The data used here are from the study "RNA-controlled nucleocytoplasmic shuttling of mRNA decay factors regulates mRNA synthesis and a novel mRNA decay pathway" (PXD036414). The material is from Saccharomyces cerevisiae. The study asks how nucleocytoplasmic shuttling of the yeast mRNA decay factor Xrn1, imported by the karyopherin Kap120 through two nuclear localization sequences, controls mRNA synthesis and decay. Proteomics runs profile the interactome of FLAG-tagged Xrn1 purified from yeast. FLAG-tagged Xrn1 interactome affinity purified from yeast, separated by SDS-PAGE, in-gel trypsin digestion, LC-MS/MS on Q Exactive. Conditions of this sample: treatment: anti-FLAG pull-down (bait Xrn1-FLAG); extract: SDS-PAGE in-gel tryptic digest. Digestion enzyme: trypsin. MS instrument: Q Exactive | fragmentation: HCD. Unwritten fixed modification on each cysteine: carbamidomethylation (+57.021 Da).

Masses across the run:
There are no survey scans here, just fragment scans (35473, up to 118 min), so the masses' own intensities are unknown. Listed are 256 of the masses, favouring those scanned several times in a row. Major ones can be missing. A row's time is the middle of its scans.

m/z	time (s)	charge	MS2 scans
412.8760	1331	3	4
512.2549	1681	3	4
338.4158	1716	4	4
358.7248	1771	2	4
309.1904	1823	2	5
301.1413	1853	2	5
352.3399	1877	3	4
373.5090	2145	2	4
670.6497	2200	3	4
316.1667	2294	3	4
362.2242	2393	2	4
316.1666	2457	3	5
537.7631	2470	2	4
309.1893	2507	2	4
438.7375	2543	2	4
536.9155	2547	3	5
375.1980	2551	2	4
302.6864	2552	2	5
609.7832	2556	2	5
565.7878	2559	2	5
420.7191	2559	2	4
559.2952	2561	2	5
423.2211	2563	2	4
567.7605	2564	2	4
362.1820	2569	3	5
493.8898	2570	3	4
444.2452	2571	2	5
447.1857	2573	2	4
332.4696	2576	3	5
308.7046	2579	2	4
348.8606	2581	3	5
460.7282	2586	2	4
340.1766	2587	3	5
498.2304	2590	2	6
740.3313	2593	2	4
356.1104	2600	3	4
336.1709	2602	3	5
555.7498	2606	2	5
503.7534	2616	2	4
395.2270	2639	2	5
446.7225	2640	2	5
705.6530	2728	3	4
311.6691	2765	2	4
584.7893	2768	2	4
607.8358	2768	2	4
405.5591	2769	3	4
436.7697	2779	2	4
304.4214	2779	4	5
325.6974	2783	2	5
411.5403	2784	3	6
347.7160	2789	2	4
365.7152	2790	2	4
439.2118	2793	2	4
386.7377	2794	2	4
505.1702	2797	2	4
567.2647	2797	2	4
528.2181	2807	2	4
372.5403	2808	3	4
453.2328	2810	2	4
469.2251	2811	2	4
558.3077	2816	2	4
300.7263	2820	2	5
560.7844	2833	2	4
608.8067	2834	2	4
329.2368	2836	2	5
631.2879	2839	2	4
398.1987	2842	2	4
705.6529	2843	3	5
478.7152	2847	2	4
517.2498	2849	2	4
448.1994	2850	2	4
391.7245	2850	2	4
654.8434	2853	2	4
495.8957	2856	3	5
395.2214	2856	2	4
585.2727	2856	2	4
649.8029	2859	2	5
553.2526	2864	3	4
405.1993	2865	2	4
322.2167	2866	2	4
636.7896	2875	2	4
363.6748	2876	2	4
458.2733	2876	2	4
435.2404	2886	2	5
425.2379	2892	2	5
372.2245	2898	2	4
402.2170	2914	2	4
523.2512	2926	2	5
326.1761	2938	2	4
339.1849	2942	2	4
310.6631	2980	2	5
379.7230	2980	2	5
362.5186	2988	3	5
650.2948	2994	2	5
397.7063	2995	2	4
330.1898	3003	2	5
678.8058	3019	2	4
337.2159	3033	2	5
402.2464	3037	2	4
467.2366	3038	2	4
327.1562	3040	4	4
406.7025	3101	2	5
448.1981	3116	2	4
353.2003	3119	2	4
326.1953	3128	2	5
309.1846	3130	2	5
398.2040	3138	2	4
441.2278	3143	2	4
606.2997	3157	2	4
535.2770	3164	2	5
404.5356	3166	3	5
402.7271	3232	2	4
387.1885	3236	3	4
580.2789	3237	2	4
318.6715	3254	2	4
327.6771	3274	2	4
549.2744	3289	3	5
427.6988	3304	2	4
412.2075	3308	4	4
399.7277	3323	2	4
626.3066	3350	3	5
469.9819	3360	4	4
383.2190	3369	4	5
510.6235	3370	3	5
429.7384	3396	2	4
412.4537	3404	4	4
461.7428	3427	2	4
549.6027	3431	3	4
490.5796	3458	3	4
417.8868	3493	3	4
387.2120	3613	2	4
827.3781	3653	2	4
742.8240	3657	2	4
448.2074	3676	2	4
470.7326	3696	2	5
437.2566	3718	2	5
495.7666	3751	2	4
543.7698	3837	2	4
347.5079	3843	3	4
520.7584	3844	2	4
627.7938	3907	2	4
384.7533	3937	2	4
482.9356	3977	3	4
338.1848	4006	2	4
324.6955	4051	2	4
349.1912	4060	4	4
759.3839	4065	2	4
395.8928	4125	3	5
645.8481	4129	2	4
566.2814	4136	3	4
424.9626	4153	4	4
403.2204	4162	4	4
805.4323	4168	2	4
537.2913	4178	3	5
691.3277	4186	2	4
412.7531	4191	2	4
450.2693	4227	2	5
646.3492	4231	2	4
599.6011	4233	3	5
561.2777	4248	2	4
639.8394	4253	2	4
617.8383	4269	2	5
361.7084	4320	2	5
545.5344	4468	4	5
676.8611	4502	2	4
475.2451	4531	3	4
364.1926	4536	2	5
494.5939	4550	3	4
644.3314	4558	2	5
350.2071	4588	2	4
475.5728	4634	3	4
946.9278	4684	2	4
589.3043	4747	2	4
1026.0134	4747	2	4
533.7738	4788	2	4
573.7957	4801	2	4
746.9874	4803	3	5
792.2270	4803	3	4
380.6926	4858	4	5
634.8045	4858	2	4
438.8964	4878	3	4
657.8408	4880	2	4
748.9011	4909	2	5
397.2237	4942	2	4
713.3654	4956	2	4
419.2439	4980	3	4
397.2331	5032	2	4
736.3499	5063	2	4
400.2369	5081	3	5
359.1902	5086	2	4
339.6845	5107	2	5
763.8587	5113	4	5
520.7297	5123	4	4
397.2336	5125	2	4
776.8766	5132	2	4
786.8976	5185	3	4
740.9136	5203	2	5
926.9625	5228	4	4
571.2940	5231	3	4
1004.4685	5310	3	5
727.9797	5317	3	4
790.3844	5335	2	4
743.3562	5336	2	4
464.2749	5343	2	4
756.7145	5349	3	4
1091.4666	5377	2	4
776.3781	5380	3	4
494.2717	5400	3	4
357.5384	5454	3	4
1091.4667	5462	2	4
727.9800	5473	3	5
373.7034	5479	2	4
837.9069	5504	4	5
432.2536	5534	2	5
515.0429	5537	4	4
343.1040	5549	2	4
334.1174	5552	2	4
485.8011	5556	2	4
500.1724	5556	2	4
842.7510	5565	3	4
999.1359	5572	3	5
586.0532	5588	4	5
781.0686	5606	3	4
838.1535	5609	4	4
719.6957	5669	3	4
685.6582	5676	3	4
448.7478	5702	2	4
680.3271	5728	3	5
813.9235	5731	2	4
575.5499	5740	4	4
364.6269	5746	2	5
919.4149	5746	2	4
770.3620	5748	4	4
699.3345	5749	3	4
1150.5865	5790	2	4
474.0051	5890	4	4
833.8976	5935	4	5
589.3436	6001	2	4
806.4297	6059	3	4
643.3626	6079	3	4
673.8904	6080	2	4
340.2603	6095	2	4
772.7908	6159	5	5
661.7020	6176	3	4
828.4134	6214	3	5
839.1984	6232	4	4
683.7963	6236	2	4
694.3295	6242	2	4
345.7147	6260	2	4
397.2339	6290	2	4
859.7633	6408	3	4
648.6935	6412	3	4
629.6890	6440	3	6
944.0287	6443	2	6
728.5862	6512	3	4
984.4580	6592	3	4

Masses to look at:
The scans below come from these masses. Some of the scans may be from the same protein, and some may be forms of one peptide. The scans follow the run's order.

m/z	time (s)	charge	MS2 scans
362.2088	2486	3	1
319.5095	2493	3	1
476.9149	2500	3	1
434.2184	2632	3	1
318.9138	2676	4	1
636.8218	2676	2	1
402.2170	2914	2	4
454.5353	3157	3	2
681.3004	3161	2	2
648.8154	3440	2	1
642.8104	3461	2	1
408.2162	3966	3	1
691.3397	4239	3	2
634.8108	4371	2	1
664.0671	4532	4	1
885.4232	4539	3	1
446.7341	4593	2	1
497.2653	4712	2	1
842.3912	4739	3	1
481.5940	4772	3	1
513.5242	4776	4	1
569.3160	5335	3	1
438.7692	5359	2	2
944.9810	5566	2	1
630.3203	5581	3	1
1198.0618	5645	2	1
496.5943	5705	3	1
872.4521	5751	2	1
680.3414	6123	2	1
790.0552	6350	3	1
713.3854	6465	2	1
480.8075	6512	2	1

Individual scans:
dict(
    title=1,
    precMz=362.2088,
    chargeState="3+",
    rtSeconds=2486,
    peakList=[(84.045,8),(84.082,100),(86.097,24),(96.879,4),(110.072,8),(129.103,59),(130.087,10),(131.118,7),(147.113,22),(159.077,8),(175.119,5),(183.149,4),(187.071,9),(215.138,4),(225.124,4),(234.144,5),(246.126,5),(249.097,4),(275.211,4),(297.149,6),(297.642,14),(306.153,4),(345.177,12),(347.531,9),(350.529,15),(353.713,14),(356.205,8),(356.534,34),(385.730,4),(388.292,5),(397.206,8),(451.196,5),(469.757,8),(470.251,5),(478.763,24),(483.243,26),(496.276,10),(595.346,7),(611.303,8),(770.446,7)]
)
Shortlist:
#1 KGEGSTHLKK - 99%
Protein: Nucleolar protein 12 (NOP12, Q08208)
Ion assignments: immonium E-H2O (84.05), immonium K-NH3 (84.08), immonium L/I (86.10), immonium H (110.07), y1-H2O (129.10), y1-NH3 (130.09), y1 (147.11), y2 (275.21), precursor-H2O^3 (356.21), precursor-NH3^3 (356.53), y7^2 (385.73), y3 (388.29), b9^2 (469.76), y9-NH3^2 (470.25), y9^2 (478.76), y7 (770.45)

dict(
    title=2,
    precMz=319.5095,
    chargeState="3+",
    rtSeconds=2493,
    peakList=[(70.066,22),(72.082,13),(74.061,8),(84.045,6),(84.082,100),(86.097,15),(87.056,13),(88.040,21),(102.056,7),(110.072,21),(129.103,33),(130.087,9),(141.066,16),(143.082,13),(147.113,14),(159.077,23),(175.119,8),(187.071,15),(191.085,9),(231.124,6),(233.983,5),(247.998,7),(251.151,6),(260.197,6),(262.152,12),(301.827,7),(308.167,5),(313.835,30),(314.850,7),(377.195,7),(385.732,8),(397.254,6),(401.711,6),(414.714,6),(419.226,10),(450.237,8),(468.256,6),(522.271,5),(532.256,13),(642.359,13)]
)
Against scan 1, this peptide measures about 128.10 Da lighter. Recurring here: that scan's y1. Moved by the same mass, divided by the ion's charge: scan 1's y3 to 260.20 (y2 here), y7 to 642.36 (y6 here), y9^2 to 414.71 (y8^2 here).
Shortlist:
#1 KGEGSTHLK - 98%
Protein: Nucleolar protein 12 (NOP12, Q08208)
Ion assignments: y1^2 (74.06), immonium E-H2O (84.05), immonium K-NH3 (84.08), immonium L/I (86.10), immonium E (102.06), immonium H (110.07), y1-H2O (129.10), y1-NH3 (130.09), y1 (147.11), y2 (260.20), precursor-NH3^3 (313.84), y7-H2O^2 (377.20), y3 (397.25), y8^2 (414.71), y6 (642.36)

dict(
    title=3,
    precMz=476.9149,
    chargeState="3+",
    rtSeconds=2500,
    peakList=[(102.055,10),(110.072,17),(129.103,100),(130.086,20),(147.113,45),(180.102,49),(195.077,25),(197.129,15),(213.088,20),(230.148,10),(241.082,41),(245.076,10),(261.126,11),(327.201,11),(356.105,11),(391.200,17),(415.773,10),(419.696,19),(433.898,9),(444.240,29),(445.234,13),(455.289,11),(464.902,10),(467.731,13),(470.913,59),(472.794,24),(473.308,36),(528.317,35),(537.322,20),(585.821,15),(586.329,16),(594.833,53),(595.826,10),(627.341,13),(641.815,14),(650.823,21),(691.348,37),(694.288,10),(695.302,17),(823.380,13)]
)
Shortlist:
#1 (-17.03)-QEDENTKKPTKK - 99%
Protein: Nucleolar protein 12 (NOP12, Q08208)
Ion assignments: immonium E (102.06), y1-H2O (129.10), y1-NH3 (130.09), y1 (147.11), a2 (213.09), int(TK) (230.15), b2 (241.08), int(ED) (245.08), int(KPT) (327.20), b3 (356.11), y7^2 (415.77), y4-H2O (455.29), precursor-H2O^3 (470.91), y8^2 (472.79), y4 (473.31), y9-H2O^2 (528.32), y9^2 (537.32), y10-H2O^2 (585.82), y10-NH3^2 (586.33), y10^2 (594.83), b11^2 (641.82)

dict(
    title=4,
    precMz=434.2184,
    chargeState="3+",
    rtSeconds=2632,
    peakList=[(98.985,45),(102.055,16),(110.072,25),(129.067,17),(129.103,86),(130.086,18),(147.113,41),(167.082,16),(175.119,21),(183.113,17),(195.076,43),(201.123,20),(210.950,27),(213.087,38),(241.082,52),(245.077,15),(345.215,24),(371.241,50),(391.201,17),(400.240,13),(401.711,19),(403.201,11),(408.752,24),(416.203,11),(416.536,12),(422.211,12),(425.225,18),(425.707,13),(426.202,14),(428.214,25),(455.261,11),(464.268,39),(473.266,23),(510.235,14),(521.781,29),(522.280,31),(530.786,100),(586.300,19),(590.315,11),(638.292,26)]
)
Relative to scan 3, this peptide measures about 128.09 Da lighter. Shared peaks include that scan's b2 and y1. Shifted by that mass, divided by the ion's charge: that scan's y4 to 345.22 (y3 here), y8^2 to 408.75 (y7^2 here), y9^2 to 473.27 (y8^2 here), y10^2 to 530.79 (y9^2 here).
Shortlist:
#1 (-17.03)-QEDENTKKPTK - 99%
Protein: Nucleolar protein 12 (NOP12, Q08208)
Ion assignments: immonium E (102.06), y1-H2O (129.10), y1-NH3 (130.09), y1 (147.11), a2 (213.09), b2 (241.08), int(ED) (245.08), y3 (345.22), y7-NH3^2 (400.24), y7^2 (408.75), precursor-H2O^3 (428.21), y8-H2O^2 (464.27), y8^2 (473.27), y9-H2O^2 (521.78), y9-NH3^2 (522.28), y9^2 (530.79), y10-H2O^2 (586.30)

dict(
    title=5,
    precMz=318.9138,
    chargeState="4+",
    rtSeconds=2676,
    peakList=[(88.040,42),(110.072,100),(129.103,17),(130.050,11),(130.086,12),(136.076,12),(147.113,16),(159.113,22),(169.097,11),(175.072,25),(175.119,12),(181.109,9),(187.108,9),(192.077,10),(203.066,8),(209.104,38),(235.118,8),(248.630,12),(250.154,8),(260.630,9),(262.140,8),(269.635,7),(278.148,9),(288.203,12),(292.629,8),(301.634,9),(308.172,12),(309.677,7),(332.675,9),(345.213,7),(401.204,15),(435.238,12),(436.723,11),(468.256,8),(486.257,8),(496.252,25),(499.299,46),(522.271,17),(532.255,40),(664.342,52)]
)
Shortlist:
#1 VDSVAHPAPHDK - 99%
Protein: Nucleolar protein 12 (NOP12, Q08208)
Ion assignments: immonium D (88.04), immonium H (110.07), y1-H2O (129.10), y1-NH3 (130.09), y1 (147.11), a2 (187.11), y4^2 (248.63), y2 (262.14), int(VAH) (308.17), y6^2 (332.68), b4 (401.20), y8^2 (436.72), y9^2 (486.26), y4 (496.25), y6 (664.34)

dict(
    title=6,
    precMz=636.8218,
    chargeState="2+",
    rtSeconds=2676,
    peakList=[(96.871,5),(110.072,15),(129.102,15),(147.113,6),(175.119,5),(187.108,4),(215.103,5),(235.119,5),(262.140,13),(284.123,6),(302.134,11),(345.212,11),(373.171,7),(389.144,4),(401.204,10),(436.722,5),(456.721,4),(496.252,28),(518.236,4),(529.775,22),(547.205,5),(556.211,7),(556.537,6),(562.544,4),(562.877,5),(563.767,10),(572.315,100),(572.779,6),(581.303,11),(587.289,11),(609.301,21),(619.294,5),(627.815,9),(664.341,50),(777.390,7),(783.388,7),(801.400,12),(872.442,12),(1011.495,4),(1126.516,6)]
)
Same neutral mass as scan 5, at another charge and at about the same time. Recurring here: that scan's b4, y1, y2, y4, y6 and y8^2.
Shortlist:
#1 VDSVAHPAPHDK - 99%
Protein: Nucleolar protein 12 (NOP12, Q08208)
Ion assignments: immonium H (110.07), y1-H2O (129.10), y1 (147.11), a2 (187.11), b2 (215.10), int(HP) (235.12), y2 (262.14), b3-H2O (284.12), b3 (302.13), int(DSVA) (373.17), b4 (401.20), y8^2 (436.72), y4 (496.25), int(PAPHD) (518.24), y10^2 (529.78), b11^2 (563.77), a6 (581.30), y11^2 (587.29), b6 (609.30), precursor-H2O^2 (627.82), y6 (664.34), b8 (777.39), y7-H2O (783.39), y7 (801.40), y8 (872.44), b10 (1011.50), b11 (1126.52)

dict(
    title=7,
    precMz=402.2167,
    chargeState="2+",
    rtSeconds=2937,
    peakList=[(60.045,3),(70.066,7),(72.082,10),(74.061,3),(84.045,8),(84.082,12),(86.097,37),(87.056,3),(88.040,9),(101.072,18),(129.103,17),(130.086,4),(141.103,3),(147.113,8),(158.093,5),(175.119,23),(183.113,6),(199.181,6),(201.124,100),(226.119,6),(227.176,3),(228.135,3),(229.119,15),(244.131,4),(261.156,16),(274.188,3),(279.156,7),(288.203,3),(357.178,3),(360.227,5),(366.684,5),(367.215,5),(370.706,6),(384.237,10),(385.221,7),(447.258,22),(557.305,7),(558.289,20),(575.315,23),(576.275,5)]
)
Shortlist:
#1 DLQSVNK - 99%
Protein: Nucleolar protein 12 (NOP12, Q08208)
Ion assignments: immonium S (60.05), immonium V (72.08), immonium Q-NH3 (84.05), immonium K-NH3 (84.08), immonium L/I (86.10), immonium N (87.06), a1 (88.04), immonium Q (101.07), y1-H2O (129.10), y1-NH3 (130.09), y1 (147.11), a2 (201.12), b2 (229.12), y2-NH3 (244.13), y2 (261.16), y5-H2O^2 (279.16), b3 (357.18), y3 (360.23), y4 (447.26), y5-H2O (557.31), y5-NH3 (558.29), y5 (575.32)

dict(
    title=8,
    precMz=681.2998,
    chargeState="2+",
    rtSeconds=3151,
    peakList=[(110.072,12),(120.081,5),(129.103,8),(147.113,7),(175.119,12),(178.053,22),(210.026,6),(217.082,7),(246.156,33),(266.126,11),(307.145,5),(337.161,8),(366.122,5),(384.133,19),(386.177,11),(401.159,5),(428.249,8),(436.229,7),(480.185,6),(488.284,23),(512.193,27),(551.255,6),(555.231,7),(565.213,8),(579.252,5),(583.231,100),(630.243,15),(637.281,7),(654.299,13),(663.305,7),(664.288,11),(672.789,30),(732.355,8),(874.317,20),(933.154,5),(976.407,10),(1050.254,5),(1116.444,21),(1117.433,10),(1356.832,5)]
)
Shortlist:
#1 RNDEDEDLEAR - 99%
Protein: Nucleolar protein 12 (NOP12, Q08208)
Ion assignments: y1 (175.12), y2 (246.16), b3 (386.18), y4 (488.28), b5 (630.24), precursor-NH3^2 (672.79), y6 (732.36), b7 (874.32), b9 (1116.44)

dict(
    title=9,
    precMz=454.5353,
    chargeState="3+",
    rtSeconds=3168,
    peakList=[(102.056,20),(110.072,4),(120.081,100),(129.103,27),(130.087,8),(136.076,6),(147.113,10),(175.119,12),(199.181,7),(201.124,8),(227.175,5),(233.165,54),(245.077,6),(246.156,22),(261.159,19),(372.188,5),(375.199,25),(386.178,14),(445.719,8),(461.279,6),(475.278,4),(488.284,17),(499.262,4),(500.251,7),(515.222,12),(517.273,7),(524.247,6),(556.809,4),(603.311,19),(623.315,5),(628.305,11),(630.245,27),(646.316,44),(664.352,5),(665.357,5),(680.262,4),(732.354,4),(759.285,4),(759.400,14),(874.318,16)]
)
Same neutral mass as scan 8, at another charge and at about the same time. Shared peaks include scan 8's b3, b5, b7, y1, y2, y4 and y6.
Shortlist:
#1 RNDEDEDLEAR - 99%
Protein: Nucleolar protein 12 (NOP12, Q08208)
Ion assignments: immonium E (102.06), y1 (175.12), y2 (246.16), y3 (375.20), b3 (386.18), y4 (488.28), b4 (515.22), y5 (603.31), b5 (630.25), y6 (732.35), b6 (759.29), b7 (874.32)

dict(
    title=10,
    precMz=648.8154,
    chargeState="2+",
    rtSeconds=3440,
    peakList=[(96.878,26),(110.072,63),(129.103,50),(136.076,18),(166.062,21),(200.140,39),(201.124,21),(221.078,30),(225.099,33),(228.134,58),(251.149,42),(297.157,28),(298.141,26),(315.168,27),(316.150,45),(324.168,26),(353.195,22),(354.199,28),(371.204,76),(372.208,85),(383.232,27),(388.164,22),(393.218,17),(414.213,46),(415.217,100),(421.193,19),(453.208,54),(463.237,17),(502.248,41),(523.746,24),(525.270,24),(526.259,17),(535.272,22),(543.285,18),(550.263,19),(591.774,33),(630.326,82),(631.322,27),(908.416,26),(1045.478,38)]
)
Shortlist:
#1 IHHFYYSSNK with an M+1 precursor - 75%
#2 another sequence or form - 25%
Protein: Nucleolar pre-ribosomal-associated protein 1 (URB1, P34241), if the peptide is right
Ion assignments: immonium H (110.07), y1-H2O (129.10), immonium Y (136.08), b2 (251.15), b4 (535.27), y9^2 (591.77), y7 (908.42), y8 (1045.48)

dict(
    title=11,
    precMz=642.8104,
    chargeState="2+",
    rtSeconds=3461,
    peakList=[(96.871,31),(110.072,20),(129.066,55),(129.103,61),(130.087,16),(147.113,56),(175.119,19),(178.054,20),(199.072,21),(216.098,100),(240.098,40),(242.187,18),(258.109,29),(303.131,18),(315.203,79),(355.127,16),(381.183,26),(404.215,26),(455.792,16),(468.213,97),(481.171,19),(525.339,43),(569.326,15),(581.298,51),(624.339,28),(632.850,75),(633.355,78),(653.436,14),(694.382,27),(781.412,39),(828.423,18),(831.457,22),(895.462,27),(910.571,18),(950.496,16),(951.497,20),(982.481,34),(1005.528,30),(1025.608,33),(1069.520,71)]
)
Shortlist:
#1 TNSSNSLISSM(+15.99)K - 99%
Protein: Nucleolar pre-ribosomal-associated protein 1 (URB1, P34241)
Ion assignments: y1-H2O (129.10), y1-NH3 (130.09), y1 (147.11), b2-NH3 (199.07), b2 (216.10), b3 (303.13), y3 (381.18), y4-CH4SO (404.22), y4 (468.21), y5 (581.30), y6 (694.38), y7 (781.41), y8-CH4SO (831.46), y8 (895.46), y9 (982.48), y10-CH4SO (1005.53), y10 (1069.52)
Probably mixed in: EQDGSLKPLPAK [z=2] - b2 (258.11), y3 (315.20), y5 (525.34), y6 (653.44), y9 (910.57), y10 (1025.61)

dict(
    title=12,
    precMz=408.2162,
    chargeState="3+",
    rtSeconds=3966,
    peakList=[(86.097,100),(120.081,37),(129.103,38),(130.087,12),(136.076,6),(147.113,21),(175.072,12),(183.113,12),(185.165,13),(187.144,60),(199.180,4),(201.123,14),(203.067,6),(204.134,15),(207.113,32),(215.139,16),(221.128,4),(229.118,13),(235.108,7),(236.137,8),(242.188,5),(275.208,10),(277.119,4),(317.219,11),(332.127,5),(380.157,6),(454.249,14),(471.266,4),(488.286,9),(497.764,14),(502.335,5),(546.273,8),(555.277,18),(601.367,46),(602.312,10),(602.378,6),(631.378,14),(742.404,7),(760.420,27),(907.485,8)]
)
Shortlist:
#1 LDSFEENIKK - 99%
Protein: Nucleolar pre-ribosomal-associated protein 1 (URB1, P34241)
Ion assignments: immonium L/I (86.10), immonium F (120.08), y1-H2O (129.10), y1-NH3 (130.09), y1 (147.11), int(DS-CO) (175.07), a2 (201.12), int(DS) (203.07), int(SF-CO) (207.11), b2 (229.12), int(SF) (235.11), int(IK) (242.19), y2 (275.21), int(FE) (277.12), y7^2 (454.25), y8^2 (497.76), y4 (502.34), y9-H2O^2 (546.27), y9^2 (555.28), y5 (631.38), y6-H2O (742.40), y6 (760.42), y7 (907.49)

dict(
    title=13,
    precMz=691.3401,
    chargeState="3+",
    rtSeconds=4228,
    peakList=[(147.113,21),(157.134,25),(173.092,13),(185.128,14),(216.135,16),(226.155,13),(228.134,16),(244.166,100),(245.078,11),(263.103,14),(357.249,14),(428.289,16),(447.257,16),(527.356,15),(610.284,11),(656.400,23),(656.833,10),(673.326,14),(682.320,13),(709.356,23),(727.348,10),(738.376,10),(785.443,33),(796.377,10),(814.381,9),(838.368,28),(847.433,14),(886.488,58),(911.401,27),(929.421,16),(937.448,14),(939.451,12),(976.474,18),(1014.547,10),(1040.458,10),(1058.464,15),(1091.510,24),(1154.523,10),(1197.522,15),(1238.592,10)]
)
Shortlist:
#1 EASKPDVSDEQTEEVALPK - 99%
Protein: Nucleolar protein 12 (NOP12, Q08208)
Ion assignments: y1 (147.11), int(AL-CO) (157.13), a2 (173.09), int(AL) (185.13), int(SK) (216.14), y2-H2O (226.16), y2 (244.17), int(DE) (245.08), y3 (357.25), y4 (428.29), y5 (527.36), b6-H2O (610.28), y6 (656.40), y12^2 (673.33), b7-H2O (709.36), y7 (785.44), b8-H2O (796.38), y8 (886.49), b9-H2O (911.40), b9 (929.42), y9 (1014.55), b10-H2O (1040.46), b10 (1058.46)

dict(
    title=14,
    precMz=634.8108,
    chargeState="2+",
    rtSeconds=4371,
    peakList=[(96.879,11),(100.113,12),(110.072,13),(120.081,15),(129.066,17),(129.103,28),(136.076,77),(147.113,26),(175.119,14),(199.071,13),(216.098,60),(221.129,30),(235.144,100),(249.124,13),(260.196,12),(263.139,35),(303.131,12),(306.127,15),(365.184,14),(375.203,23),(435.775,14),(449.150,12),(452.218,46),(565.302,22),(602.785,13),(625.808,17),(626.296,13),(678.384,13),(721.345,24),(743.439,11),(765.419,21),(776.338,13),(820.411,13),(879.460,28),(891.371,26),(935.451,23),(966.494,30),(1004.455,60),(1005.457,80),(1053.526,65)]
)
Relative to scan 11, the neutral mass is about 16.00 Da lighter. Recurring here: that scan's b2, b3 and y1. Shifted by that mass: that scan's y3 to 365.18, y4 to 452.22, y5 to 565.30, y6 to 678.38, y7 to 765.42.
Shortlist:
#1 TNSSNSLISSMK - 99%
Protein: Nucleolar pre-ribosomal-associated protein 1 (URB1, P34241)
Ion assignments: y1-H2O (129.10), y1 (147.11), b2-NH3 (199.07), b2 (216.10), b3 (303.13), y3 (365.18), y4 (452.22), y5 (565.30), precursor-H2O^2 (625.81), precursor-NH3^2 (626.30), y6 (678.38), y7 (765.42), y8 (879.46), y9 (966.49), y10 (1053.53)

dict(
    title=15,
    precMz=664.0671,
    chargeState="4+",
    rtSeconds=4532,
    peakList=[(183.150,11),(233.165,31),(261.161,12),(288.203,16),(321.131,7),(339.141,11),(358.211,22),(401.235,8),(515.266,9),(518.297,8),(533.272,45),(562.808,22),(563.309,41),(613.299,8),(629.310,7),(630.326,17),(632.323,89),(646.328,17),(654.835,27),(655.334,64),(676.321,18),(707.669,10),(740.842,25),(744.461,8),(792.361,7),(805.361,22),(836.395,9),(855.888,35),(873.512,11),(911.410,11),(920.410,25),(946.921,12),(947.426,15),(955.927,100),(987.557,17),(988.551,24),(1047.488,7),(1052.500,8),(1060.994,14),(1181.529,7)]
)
Shortlist:
#1 LFGTNPIAETEESGNEKEEESSKK - 90%
Protein: Nucleolar protein 12 (NOP12, Q08208)
Ion assignments: a2 (233.17), b2 (261.16), b5-H2O (515.27), b5 (533.27), b6-NH3 (613.30), b6 (630.33), y12^2 (676.32), y19^3 (707.67), y13^2 (740.84), y14^2 (805.36), y7 (836.40), y15^2 (855.89), y16-H2O^2 (911.41), y16^2 (920.41), y17-H2O^2 (946.92), y17-H2O^2+i (947.43), y17^2 (955.93), y19^2 (1060.99)

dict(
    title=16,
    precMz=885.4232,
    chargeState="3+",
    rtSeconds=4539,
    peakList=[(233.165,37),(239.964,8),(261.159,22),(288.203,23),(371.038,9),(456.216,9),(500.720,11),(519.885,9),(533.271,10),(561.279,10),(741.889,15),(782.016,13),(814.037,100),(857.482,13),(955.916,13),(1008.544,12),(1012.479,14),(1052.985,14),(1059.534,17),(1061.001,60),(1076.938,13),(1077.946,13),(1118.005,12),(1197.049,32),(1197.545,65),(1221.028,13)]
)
Shortlist:
#1 LFGTNPIAETEESGNEKEEESSKK with an M+1 precursor - 60%
#2 another sequence or form - 40%
Protein: Nucleolar protein 12 (NOP12, Q08208), if the peptide is right
Ion assignments: a2 (233.17), b2 (261.16), b5 (533.27), y5-NH3 (561.28), y17^2 (955.92), y18^2 (1012.48), y19^2 (1061.00), y20^2 (1118.01), y22^2 (1197.05), y22^2+i (1197.55)

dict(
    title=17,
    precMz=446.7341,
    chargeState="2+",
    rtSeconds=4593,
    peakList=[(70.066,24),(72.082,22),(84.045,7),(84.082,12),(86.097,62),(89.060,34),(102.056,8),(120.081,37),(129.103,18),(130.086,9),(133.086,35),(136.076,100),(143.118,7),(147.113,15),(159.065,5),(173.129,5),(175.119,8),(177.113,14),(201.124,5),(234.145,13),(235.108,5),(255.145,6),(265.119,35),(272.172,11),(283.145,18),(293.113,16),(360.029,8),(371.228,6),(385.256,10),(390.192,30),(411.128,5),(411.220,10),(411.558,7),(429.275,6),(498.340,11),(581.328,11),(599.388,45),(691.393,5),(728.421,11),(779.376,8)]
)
Shortlist:
#1 IPQFMEK - 75%
#2 another sequence or form - 25%
Protein: Nucleolar pre-ribosomal-associated protein 1 (URB1, P34241), if the peptide is right
Ion assignments: immonium P (70.07), immonium E-H2O (84.05), immonium K-NH3 (84.08), immonium L/I (86.10), immonium E (102.06), immonium F (120.08), y1-H2O (129.10), y1-NH3 (130.09), y1 (147.11), y6^2 (390.19), y6 (779.38)

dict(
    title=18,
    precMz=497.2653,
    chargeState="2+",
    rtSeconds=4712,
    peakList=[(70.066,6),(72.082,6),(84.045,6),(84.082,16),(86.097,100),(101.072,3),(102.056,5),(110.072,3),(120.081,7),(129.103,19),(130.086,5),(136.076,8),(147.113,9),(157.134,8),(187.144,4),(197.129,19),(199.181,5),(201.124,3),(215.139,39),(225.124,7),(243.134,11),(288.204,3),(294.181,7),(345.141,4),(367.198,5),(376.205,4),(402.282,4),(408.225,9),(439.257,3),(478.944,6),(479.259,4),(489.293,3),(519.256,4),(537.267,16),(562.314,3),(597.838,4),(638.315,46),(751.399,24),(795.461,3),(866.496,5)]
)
Shortlist:
#1 ELLTENFK - 99%
Protein: Nucleolar pre-ribosomal-associated protein 1 (URB1, P34241)
Ion assignments: immonium E-H2O (84.05), immonium K-NH3 (84.08), immonium L/I (86.10), a1 (102.06), immonium F (120.08), y1-H2O (129.10), y1-NH3 (130.09), y1 (147.11), a2 (215.14), b2-H2O (225.12), b2 (243.13), y2 (294.18), int(TEN) (345.14), y6-H2O^2 (367.20), y6^2 (376.21), y3 (408.23), b4-H2O (439.26), y4-H2O (519.26), y4 (537.27), y5 (638.32), y6 (751.40)

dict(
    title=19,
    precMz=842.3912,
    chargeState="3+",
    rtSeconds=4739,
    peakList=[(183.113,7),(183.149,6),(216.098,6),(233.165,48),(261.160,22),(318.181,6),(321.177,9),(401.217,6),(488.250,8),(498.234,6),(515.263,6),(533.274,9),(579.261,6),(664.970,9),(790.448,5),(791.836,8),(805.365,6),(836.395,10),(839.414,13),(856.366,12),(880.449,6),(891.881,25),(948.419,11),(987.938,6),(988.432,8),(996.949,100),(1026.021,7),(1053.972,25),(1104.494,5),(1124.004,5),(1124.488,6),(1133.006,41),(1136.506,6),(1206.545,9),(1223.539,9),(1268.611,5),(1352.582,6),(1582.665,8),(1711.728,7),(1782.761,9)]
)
Against scan 15, this peptide measures about 128.09 Da lighter. The peaks in common include scan 15's b2 and b5. Moved by the same mass, divided by the ion's charge: that scan's y15^2 to 791.84 (y14^2 here), y16^2 to 856.37 (y15^2 here), y17^2 to 891.88 (y16^2 here), y19^2 to 996.95 (y18^2 here).
Shortlist:
#1 LFGTNPIAETEESGNEKEEESSK - 99%
Protein: Nucleolar protein 12 (NOP12, Q08208)
Ion assignments: int(TN) (216.10), a2 (233.17), b2 (261.16), b3 (318.18), y3 (321.18), b4-H2O (401.22), b5-H2O (515.26), b5 (533.27), y5 (579.26), y14^2 (791.84), y7 (836.40), y15^2 (856.37), y16^2 (891.88), y17^2 (948.42), y18-H2O^2 (987.94), y18-NH3^2 (988.43), y18^2 (996.95), y19^2 (1053.97), y20^2 (1104.49), y21-H2O^2 (1124.00), y21-NH3^2 (1124.49), y21^2 (1133.01), y10 (1136.51), y22^2 (1206.55), y11 (1223.54), y12 (1352.58), y14 (1582.67), y15 (1711.73), y16 (1782.76)

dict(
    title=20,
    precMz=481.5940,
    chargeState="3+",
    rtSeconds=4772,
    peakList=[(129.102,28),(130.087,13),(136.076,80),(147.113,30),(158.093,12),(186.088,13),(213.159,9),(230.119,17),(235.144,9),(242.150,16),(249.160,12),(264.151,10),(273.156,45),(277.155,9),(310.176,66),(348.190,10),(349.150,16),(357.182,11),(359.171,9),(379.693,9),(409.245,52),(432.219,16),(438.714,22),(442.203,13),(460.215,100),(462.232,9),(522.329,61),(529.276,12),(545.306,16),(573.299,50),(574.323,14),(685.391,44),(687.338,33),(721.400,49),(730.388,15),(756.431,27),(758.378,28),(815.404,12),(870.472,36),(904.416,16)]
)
Shortlist:
#1 SRDTINAYIVYK - 99%
Protein: Nucleolar protein 12 (NOP12, Q08208)
Ion assignments: y1-H2O (129.10), y1-NH3 (130.09), immonium Y (136.08), y1 (147.11), int(NA-CO) (158.09), int(NA) (186.09), int(IV) (213.16), int(YI-CO) (249.16), int(YI) (277.16), y2 (310.18), int(AYI) (348.19), int(NAY) (349.15), b3 (359.17), b7^2 (379.69), y3 (409.25), a4 (432.22), b4-H2O (442.20), b4 (460.22), int(INAY) (462.23), y4 (522.33), a5 (545.31), b5 (573.30), y5 (685.39), b6 (687.34), a7 (730.39), y6 (756.43), b7 (758.38), y7 (870.47), b8-NH3 (904.42)

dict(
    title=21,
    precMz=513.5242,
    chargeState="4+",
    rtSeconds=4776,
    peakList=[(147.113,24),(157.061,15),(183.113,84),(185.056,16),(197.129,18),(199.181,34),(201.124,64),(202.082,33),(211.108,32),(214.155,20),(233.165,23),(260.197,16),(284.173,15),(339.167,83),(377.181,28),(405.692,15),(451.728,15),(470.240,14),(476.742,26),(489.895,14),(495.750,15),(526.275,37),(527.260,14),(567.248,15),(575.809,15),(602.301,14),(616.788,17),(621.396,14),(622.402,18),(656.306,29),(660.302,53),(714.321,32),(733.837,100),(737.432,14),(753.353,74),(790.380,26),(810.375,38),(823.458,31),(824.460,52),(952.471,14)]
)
Shortlist:
#1 KICSNLNAVVFQDHHLR - 60%
#2 another sequence or form - 40%
Protein: Nucleolar protein 12 (NOP12, Q08208), if the peptide is right
Ion assignments: y7^2 (476.74), y8^2 (526.28), y9^2 (575.81), y7 (952.47)

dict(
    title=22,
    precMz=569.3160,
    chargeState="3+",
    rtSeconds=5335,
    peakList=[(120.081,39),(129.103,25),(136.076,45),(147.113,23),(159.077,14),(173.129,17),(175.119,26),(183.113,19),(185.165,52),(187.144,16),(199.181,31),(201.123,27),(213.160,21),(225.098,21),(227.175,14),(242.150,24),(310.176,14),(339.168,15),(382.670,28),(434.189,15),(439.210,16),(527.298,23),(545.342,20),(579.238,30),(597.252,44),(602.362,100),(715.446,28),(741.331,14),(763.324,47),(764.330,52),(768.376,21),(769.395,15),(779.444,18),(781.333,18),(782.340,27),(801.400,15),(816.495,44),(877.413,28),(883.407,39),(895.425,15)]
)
Shortlist:
#1 VLSSDTSTVTIGSGLIR - 90%
Protein: Nucleolar pre-ribosomal-associated protein 1 (URB1, P34241)
Ion assignments: y1 (175.12), a2 (185.17), b2 (213.16), y5 (545.34), y6 (602.36), y7 (715.45), y8 (816.50)

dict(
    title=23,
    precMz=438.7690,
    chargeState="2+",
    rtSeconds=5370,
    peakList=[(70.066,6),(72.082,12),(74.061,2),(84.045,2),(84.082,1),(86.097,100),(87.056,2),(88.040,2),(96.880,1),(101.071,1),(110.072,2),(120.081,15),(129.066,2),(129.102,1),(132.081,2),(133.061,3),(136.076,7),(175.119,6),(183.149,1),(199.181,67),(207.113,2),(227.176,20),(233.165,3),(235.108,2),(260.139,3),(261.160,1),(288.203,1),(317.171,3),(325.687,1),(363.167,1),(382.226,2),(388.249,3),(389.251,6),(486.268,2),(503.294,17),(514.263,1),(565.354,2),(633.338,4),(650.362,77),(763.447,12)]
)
Shortlist:
#1 LLFNTLR - 99%
Protein: Nucleolar pre-ribosomal-associated protein 1 (URB1, P34241)
Ion assignments: immonium T (74.06), immonium L/I (86.10), immonium N (87.06), immonium F (120.08), y1 (175.12), a2 (199.18), b2 (227.18), int(LF-CO) (233.17), int(LF) (261.16), y2 (288.20), y5-NH3^2 (317.17), y5^2 (325.69), int(FNT) (363.17), y6^2 (382.23), y3 (389.25), y4-NH3 (486.27), y4 (503.29), y5-NH3 (633.34), y5 (650.36), y6 (763.45)

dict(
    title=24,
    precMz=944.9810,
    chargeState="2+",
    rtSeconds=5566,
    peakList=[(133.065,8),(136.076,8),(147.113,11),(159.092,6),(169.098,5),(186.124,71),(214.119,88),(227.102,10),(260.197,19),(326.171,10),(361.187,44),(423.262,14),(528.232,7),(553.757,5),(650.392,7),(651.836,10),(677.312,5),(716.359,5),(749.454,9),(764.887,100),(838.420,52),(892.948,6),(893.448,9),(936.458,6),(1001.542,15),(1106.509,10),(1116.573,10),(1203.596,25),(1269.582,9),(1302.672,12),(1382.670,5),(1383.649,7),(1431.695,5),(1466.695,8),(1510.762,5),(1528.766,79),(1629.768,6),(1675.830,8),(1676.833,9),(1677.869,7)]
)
Shortlist:
#1 NVFPEVSDHDVNIYLK - 99%
Protein: Nucleolar pre-ribosomal-associated protein 1 (URB1, P34241)
Ion assignments: immonium Y (136.08), y1 (147.11), a2 (186.12), b2 (214.12), int(PE) (227.10), y2 (260.20), int(PEV) (326.17), b3 (361.19), y3 (423.26), int(PEVSD) (528.23), y5 (650.39), y11^2 (651.84), b12^2 (677.31), y12^2 (716.36), y6 (749.45), y13^2 (764.89), y14^2 (838.42), precursor-NH3^2 (936.46), y8 (1001.54), y9 (1116.57), y10 (1203.60), y11 (1302.67), y12 (1431.70), b13 (1466.70), y13-H2O (1510.76), y13 (1528.77), b14 (1629.77), y14 (1675.83), y14+i (1676.83)

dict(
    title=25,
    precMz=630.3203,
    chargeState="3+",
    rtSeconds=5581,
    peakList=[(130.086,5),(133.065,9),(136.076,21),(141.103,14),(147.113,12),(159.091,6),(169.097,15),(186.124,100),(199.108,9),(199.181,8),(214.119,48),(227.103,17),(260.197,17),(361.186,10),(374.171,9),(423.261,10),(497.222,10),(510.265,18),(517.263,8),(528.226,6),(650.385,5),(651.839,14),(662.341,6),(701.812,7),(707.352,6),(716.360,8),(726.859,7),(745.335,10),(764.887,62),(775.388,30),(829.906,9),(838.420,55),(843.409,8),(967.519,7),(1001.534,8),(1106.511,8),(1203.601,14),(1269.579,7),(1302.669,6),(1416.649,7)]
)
The same neutral mass as scan 24, at another charge and at about the same time. The peaks in common include that scan's y5, y8, y10, y11, y11^2, y12^2, y13^2 and y14^2.
Shortlist:
#1 NVFPEVSDHDVNIYLK - 99%
Protein: Nucleolar pre-ribosomal-associated protein 1 (URB1, P34241)
Ion assignments: y1-NH3 (130.09), immonium Y (136.08), y1 (147.11), a2 (186.12), int(PE-CO) (199.11), b2 (214.12), int(PE) (227.10), y2 (260.20), b3 (361.19), int(FPE) (374.17), y3 (423.26), y5 (650.39), y11^2 (651.84), y12-H2O^2 (707.35), y12^2 (716.36), y13^2 (764.89), y14-NH3^2 (829.91), y14^2 (838.42), y8 (1001.53), y10 (1203.60), y11 (1302.67)

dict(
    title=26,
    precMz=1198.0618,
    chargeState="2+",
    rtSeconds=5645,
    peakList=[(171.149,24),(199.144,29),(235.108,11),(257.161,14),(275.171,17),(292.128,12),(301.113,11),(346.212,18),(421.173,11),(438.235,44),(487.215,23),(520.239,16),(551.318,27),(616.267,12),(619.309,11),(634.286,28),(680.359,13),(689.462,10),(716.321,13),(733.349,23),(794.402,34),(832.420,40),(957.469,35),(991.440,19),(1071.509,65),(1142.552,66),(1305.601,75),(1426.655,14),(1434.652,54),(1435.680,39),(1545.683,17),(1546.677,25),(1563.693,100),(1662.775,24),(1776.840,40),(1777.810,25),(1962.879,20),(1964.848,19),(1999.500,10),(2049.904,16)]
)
Shortlist:
#1 VVFSGENVEEYANYNELYQK - 99%
Protein: Nucleolar pre-ribosomal-associated protein 1 (URB1, P34241)
Ion assignments: a2 (171.15), b2 (199.14), int(FS) (235.11), y2-H2O (257.16), y2 (275.17), int(YQ) (292.13), int(GEN) (301.11), b3 (346.21), int(FSGE) (421.17), y3 (438.24), int(YNEL) (520.24), y4 (551.32), b6 (619.31), y5 (680.36), b7-NH3 (716.32), b7 (733.35), y6 (794.40), b8 (832.42), y7 (957.47), y8 (1071.51), y9 (1142.55), y10 (1305.60), y11 (1434.65), y12-H2O (1545.68), y12-NH3 (1546.68), y12 (1563.69), y13 (1662.78), y16 (1962.88), y17 (2049.90)

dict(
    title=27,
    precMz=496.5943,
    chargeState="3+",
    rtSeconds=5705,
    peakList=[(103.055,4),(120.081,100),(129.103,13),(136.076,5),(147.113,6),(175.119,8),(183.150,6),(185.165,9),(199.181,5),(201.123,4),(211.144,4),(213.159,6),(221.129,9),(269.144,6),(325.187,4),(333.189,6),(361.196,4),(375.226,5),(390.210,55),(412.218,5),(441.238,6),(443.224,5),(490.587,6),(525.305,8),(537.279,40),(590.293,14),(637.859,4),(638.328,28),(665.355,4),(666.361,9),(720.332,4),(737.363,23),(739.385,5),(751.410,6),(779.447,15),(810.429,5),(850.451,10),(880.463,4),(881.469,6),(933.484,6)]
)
Shortlist:
#1 KANEFFLTFGASR - 99%
Protein: Nucleolar pre-ribosomal-associated protein 1 (URB1, P34241)
Ion assignments: immonium F (120.08), y1 (175.12), y5^2 (269.14), y3 (333.19), y4 (390.21), b4 (443.22), precursor-H2O^3 (490.59), y5 (537.28), b5 (590.29), y6 (638.33), b6-NH3 (720.33), b6 (737.36), y7 (751.41), b7 (850.45), y8-H2O (880.46), b8-H2O (933.48)

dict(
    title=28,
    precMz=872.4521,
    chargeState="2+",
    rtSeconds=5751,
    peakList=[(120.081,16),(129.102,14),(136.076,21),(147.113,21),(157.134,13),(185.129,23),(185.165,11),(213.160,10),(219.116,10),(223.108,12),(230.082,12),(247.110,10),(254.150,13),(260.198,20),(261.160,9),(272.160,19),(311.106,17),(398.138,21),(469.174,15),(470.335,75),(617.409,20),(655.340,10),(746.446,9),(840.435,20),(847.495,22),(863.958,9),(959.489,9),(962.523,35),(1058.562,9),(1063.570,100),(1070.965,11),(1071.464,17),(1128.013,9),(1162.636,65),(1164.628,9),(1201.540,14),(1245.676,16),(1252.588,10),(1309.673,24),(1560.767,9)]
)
Shortlist:
#1 IASYM(+15.99)VTDTEFPIIK - 99%
Protein: Nucleolar pre-ribosomal-associated protein 1 (URB1, P34241)
Ion assignments: immonium F (120.08), y1-H2O (129.10), immonium Y (136.08), y1 (147.11), a2 (157.13), b2 (185.13), int(M(+15.99)V-CO) (219.12), int(M(+15.99)V) (247.11), b3-H2O (254.15), y2 (260.20), b3 (272.16), int(YM(+15.99)) (311.11), int(SYM(+15.99)) (398.14), int(ASYM(+15.99)) (469.17), y4 (470.34), y5 (617.41), y11^2 (655.34), y6 (746.45), y7 (847.50), y8 (962.52), y9 (1063.57), y10 (1162.64), y11-CH4SO (1245.68), y11 (1309.67)

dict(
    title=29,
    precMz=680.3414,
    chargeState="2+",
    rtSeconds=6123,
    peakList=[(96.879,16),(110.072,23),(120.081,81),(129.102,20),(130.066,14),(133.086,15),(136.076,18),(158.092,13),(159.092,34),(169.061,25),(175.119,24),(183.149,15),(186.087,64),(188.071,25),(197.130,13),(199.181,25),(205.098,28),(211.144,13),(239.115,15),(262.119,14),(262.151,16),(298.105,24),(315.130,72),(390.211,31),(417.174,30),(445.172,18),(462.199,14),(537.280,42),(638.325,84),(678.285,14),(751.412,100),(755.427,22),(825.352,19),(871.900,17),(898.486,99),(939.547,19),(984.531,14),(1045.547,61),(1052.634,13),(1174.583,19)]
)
Against scan 27, this peptide measures about 128.09 Da lighter. Shared peaks include scan 27's y1, y4, y5, y6 and y7. Shifted by that mass: that scan's b4 to 315.13 (b3 here), b5 to 462.20 (b4 here).
Shortlist:
#1 ANEFFLTFGASR - 99%
Protein: Nucleolar pre-ribosomal-associated protein 1 (URB1, P34241)
Ion assignments: immonium F (120.08), a2 (158.09), b2-NH3 (169.06), y1 (175.12), b2 (186.09), int(FG) (205.10), y2 (262.15), b3-NH3 (298.11), b3 (315.13), y4 (390.21), b4-NH3 (445.17), b4 (462.20), y5 (537.28), y6 (638.33), y7 (751.41), y8 (898.49), y9 (1045.55), y10 (1174.58)

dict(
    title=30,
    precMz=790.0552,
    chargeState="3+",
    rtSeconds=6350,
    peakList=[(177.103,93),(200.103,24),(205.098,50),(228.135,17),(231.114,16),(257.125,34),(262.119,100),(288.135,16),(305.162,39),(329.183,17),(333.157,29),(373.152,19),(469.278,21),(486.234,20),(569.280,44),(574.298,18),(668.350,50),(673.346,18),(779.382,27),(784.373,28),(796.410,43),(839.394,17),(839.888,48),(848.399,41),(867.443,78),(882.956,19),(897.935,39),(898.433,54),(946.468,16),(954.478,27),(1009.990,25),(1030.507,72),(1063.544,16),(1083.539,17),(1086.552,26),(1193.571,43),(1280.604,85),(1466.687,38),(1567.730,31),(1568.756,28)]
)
Shortlist:
#1 GFGAQLVQTWSYYAQVNNHGK - 99%
Protein: Nucleolar pre-ribosomal-associated protein 1 (URB1, P34241)
Ion assignments: a2 (177.10), int(AQ) (200.10), b2 (205.10), int(VQ) (228.14), int(GAQ) (257.13), b3 (262.12), int(TW) (288.14), a4 (305.16), int(VQT) (329.18), b4 (333.16), int(QLVQ) (469.28), y5 (569.28), b6 (574.30), y6 (668.35), y7-NH3 (779.38), y13^2 (784.37), y7 (796.41), y14-H2O^2 (839.39), y14-NH3^2 (839.89), y14^2 (848.40), y8 (867.44), y15^2 (897.94), y15^2+i (898.43), y16^2 (954.48), y17-NH3^2 (1009.99), y9 (1030.51), y10 (1193.57), y11 (1280.60), y12 (1466.69), y13 (1567.73)

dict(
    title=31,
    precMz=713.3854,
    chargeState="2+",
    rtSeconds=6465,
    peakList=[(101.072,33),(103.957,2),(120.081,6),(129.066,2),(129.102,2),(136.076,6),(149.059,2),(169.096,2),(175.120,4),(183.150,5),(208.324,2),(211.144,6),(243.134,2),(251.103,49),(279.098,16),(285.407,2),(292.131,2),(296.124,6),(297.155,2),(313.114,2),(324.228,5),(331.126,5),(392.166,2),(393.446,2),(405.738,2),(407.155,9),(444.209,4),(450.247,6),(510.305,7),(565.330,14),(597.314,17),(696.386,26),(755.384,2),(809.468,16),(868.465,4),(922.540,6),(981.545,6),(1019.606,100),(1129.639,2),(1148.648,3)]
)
Shortlist:
#1 DYQPLIVFFQR - 90%
Protein: Nucleolar pre-ribosomal-associated protein 1 (URB1, P34241)
Ion assignments: immonium Q (101.07), immonium F (120.08), immonium Y (136.08), y1 (175.12), int(PL-CO) (183.15), int(PL) (211.14), a2 (251.10), b2 (279.10), int(YQ) (292.13), int(PLI) (324.23), b3 (407.16), y3 (450.25), y8^2 (510.31), y4 (597.31), y5 (696.39), y6 (809.47), y7 (922.54), y8 (1019.61)

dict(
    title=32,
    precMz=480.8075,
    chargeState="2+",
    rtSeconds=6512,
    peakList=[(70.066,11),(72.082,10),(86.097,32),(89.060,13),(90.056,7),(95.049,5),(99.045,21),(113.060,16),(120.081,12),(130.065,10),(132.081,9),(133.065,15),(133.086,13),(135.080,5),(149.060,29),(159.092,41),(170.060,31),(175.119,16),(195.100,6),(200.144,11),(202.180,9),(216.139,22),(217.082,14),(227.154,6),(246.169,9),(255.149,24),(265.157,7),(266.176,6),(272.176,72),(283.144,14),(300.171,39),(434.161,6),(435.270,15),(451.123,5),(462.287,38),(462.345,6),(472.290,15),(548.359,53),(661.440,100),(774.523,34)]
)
Shortlist:
#1 WLILFLR - 99%
Protein: Nucleolar pre-ribosomal-associated protein 1 (URB1, P34241)
Ion assignments: immonium L/I (86.10), immonium F (120.08), immonium W (159.09), y1 (175.12), a2 (272.18), b2 (300.17), y3 (435.27), precursor-NH3^2 (472.29), y4 (548.36), y5 (661.44), y6 (774.52)

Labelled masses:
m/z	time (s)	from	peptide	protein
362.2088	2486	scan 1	KGEGSTHLKK	NOP12
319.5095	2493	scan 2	KGEGSTHLK	NOP12
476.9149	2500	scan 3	(-17.03)-QEDENTKKPTKK	NOP12
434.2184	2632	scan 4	(-17.03)-QEDENTKKPTK	NOP12
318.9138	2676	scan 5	VDSVAHPAPHDK	NOP12
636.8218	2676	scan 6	VDSVAHPAPHDK	NOP12
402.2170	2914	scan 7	DLQSVNK	NOP12
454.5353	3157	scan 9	RNDEDEDLEAR	NOP12
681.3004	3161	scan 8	RNDEDEDLEAR	NOP12
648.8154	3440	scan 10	IHHFYYSSNK with an M+1 precursor (uncertain)	URB1, if the peptide is right
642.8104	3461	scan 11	TNSSNSLISSM(+15.99)K	URB1
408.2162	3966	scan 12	LDSFEENIKK	URB1
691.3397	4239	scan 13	EASKPDVSDEQTEEVALPK	NOP12
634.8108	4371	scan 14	TNSSNSLISSMK	URB1
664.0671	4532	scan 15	LFGTNPIAETEESGNEKEEESSKK	NOP12
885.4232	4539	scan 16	LFGTNPIAETEESGNEKEEESSKK with an M+1 precursor (uncertain)	NOP12, if the peptide is right
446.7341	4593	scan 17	IPQFMEK (uncertain)	URB1, if the peptide is right
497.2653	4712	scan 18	ELLTENFK	URB1
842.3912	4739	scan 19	LFGTNPIAETEESGNEKEEESSK	NOP12
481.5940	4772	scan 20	SRDTINAYIVYK	NOP12
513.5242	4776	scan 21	KICSNLNAVVFQDHHLR (uncertain)	NOP12, if the peptide is right
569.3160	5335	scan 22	VLSSDTSTVTIGSGLIR	URB1
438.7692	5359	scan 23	LLFNTLR	URB1
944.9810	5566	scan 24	NVFPEVSDHDVNIYLK	URB1
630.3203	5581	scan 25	NVFPEVSDHDVNIYLK	URB1
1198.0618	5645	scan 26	VVFSGENVEEYANYNELYQK	URB1
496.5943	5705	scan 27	KANEFFLTFGASR	URB1
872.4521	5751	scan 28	IASYM(+15.99)VTDTEFPIIK	URB1
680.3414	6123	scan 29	ANEFFLTFGASR	URB1
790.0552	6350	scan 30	GFGAQLVQTWSYYAQVNNHGK	URB1
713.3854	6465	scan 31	DYQPLIVFFQR	URB1
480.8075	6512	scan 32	WLILFLR	URB1

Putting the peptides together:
- Scans 1, 2, 3, 4, 5, 6, 7, 8, 9, 13, 15, 19 and 20: 11 peptides of Nucleolar protein 12 (NOP12, Q08208). These scans cover residues 63-81, 90-100, 172-195, 231-242, 266-277, 329-335, 349-360 and 423-432 of its 459 residues. Scans 16 and 21 may belong here too.
- Scans 11, 12, 14, 18, 22, 23, 24, 25, 26, 27, 28, 29, 30, 31 and 32: 13 peptides of Nucleolar pre-ribosomal-associated protein 1 (URB1, P34241). These scans cover residues 47-78, 92-108, 211-218, 284-296, 336-342, 703-709, 727-764, 826-840 and 894-913 of its 1764 residues. Scans 10 and 17 may belong here too.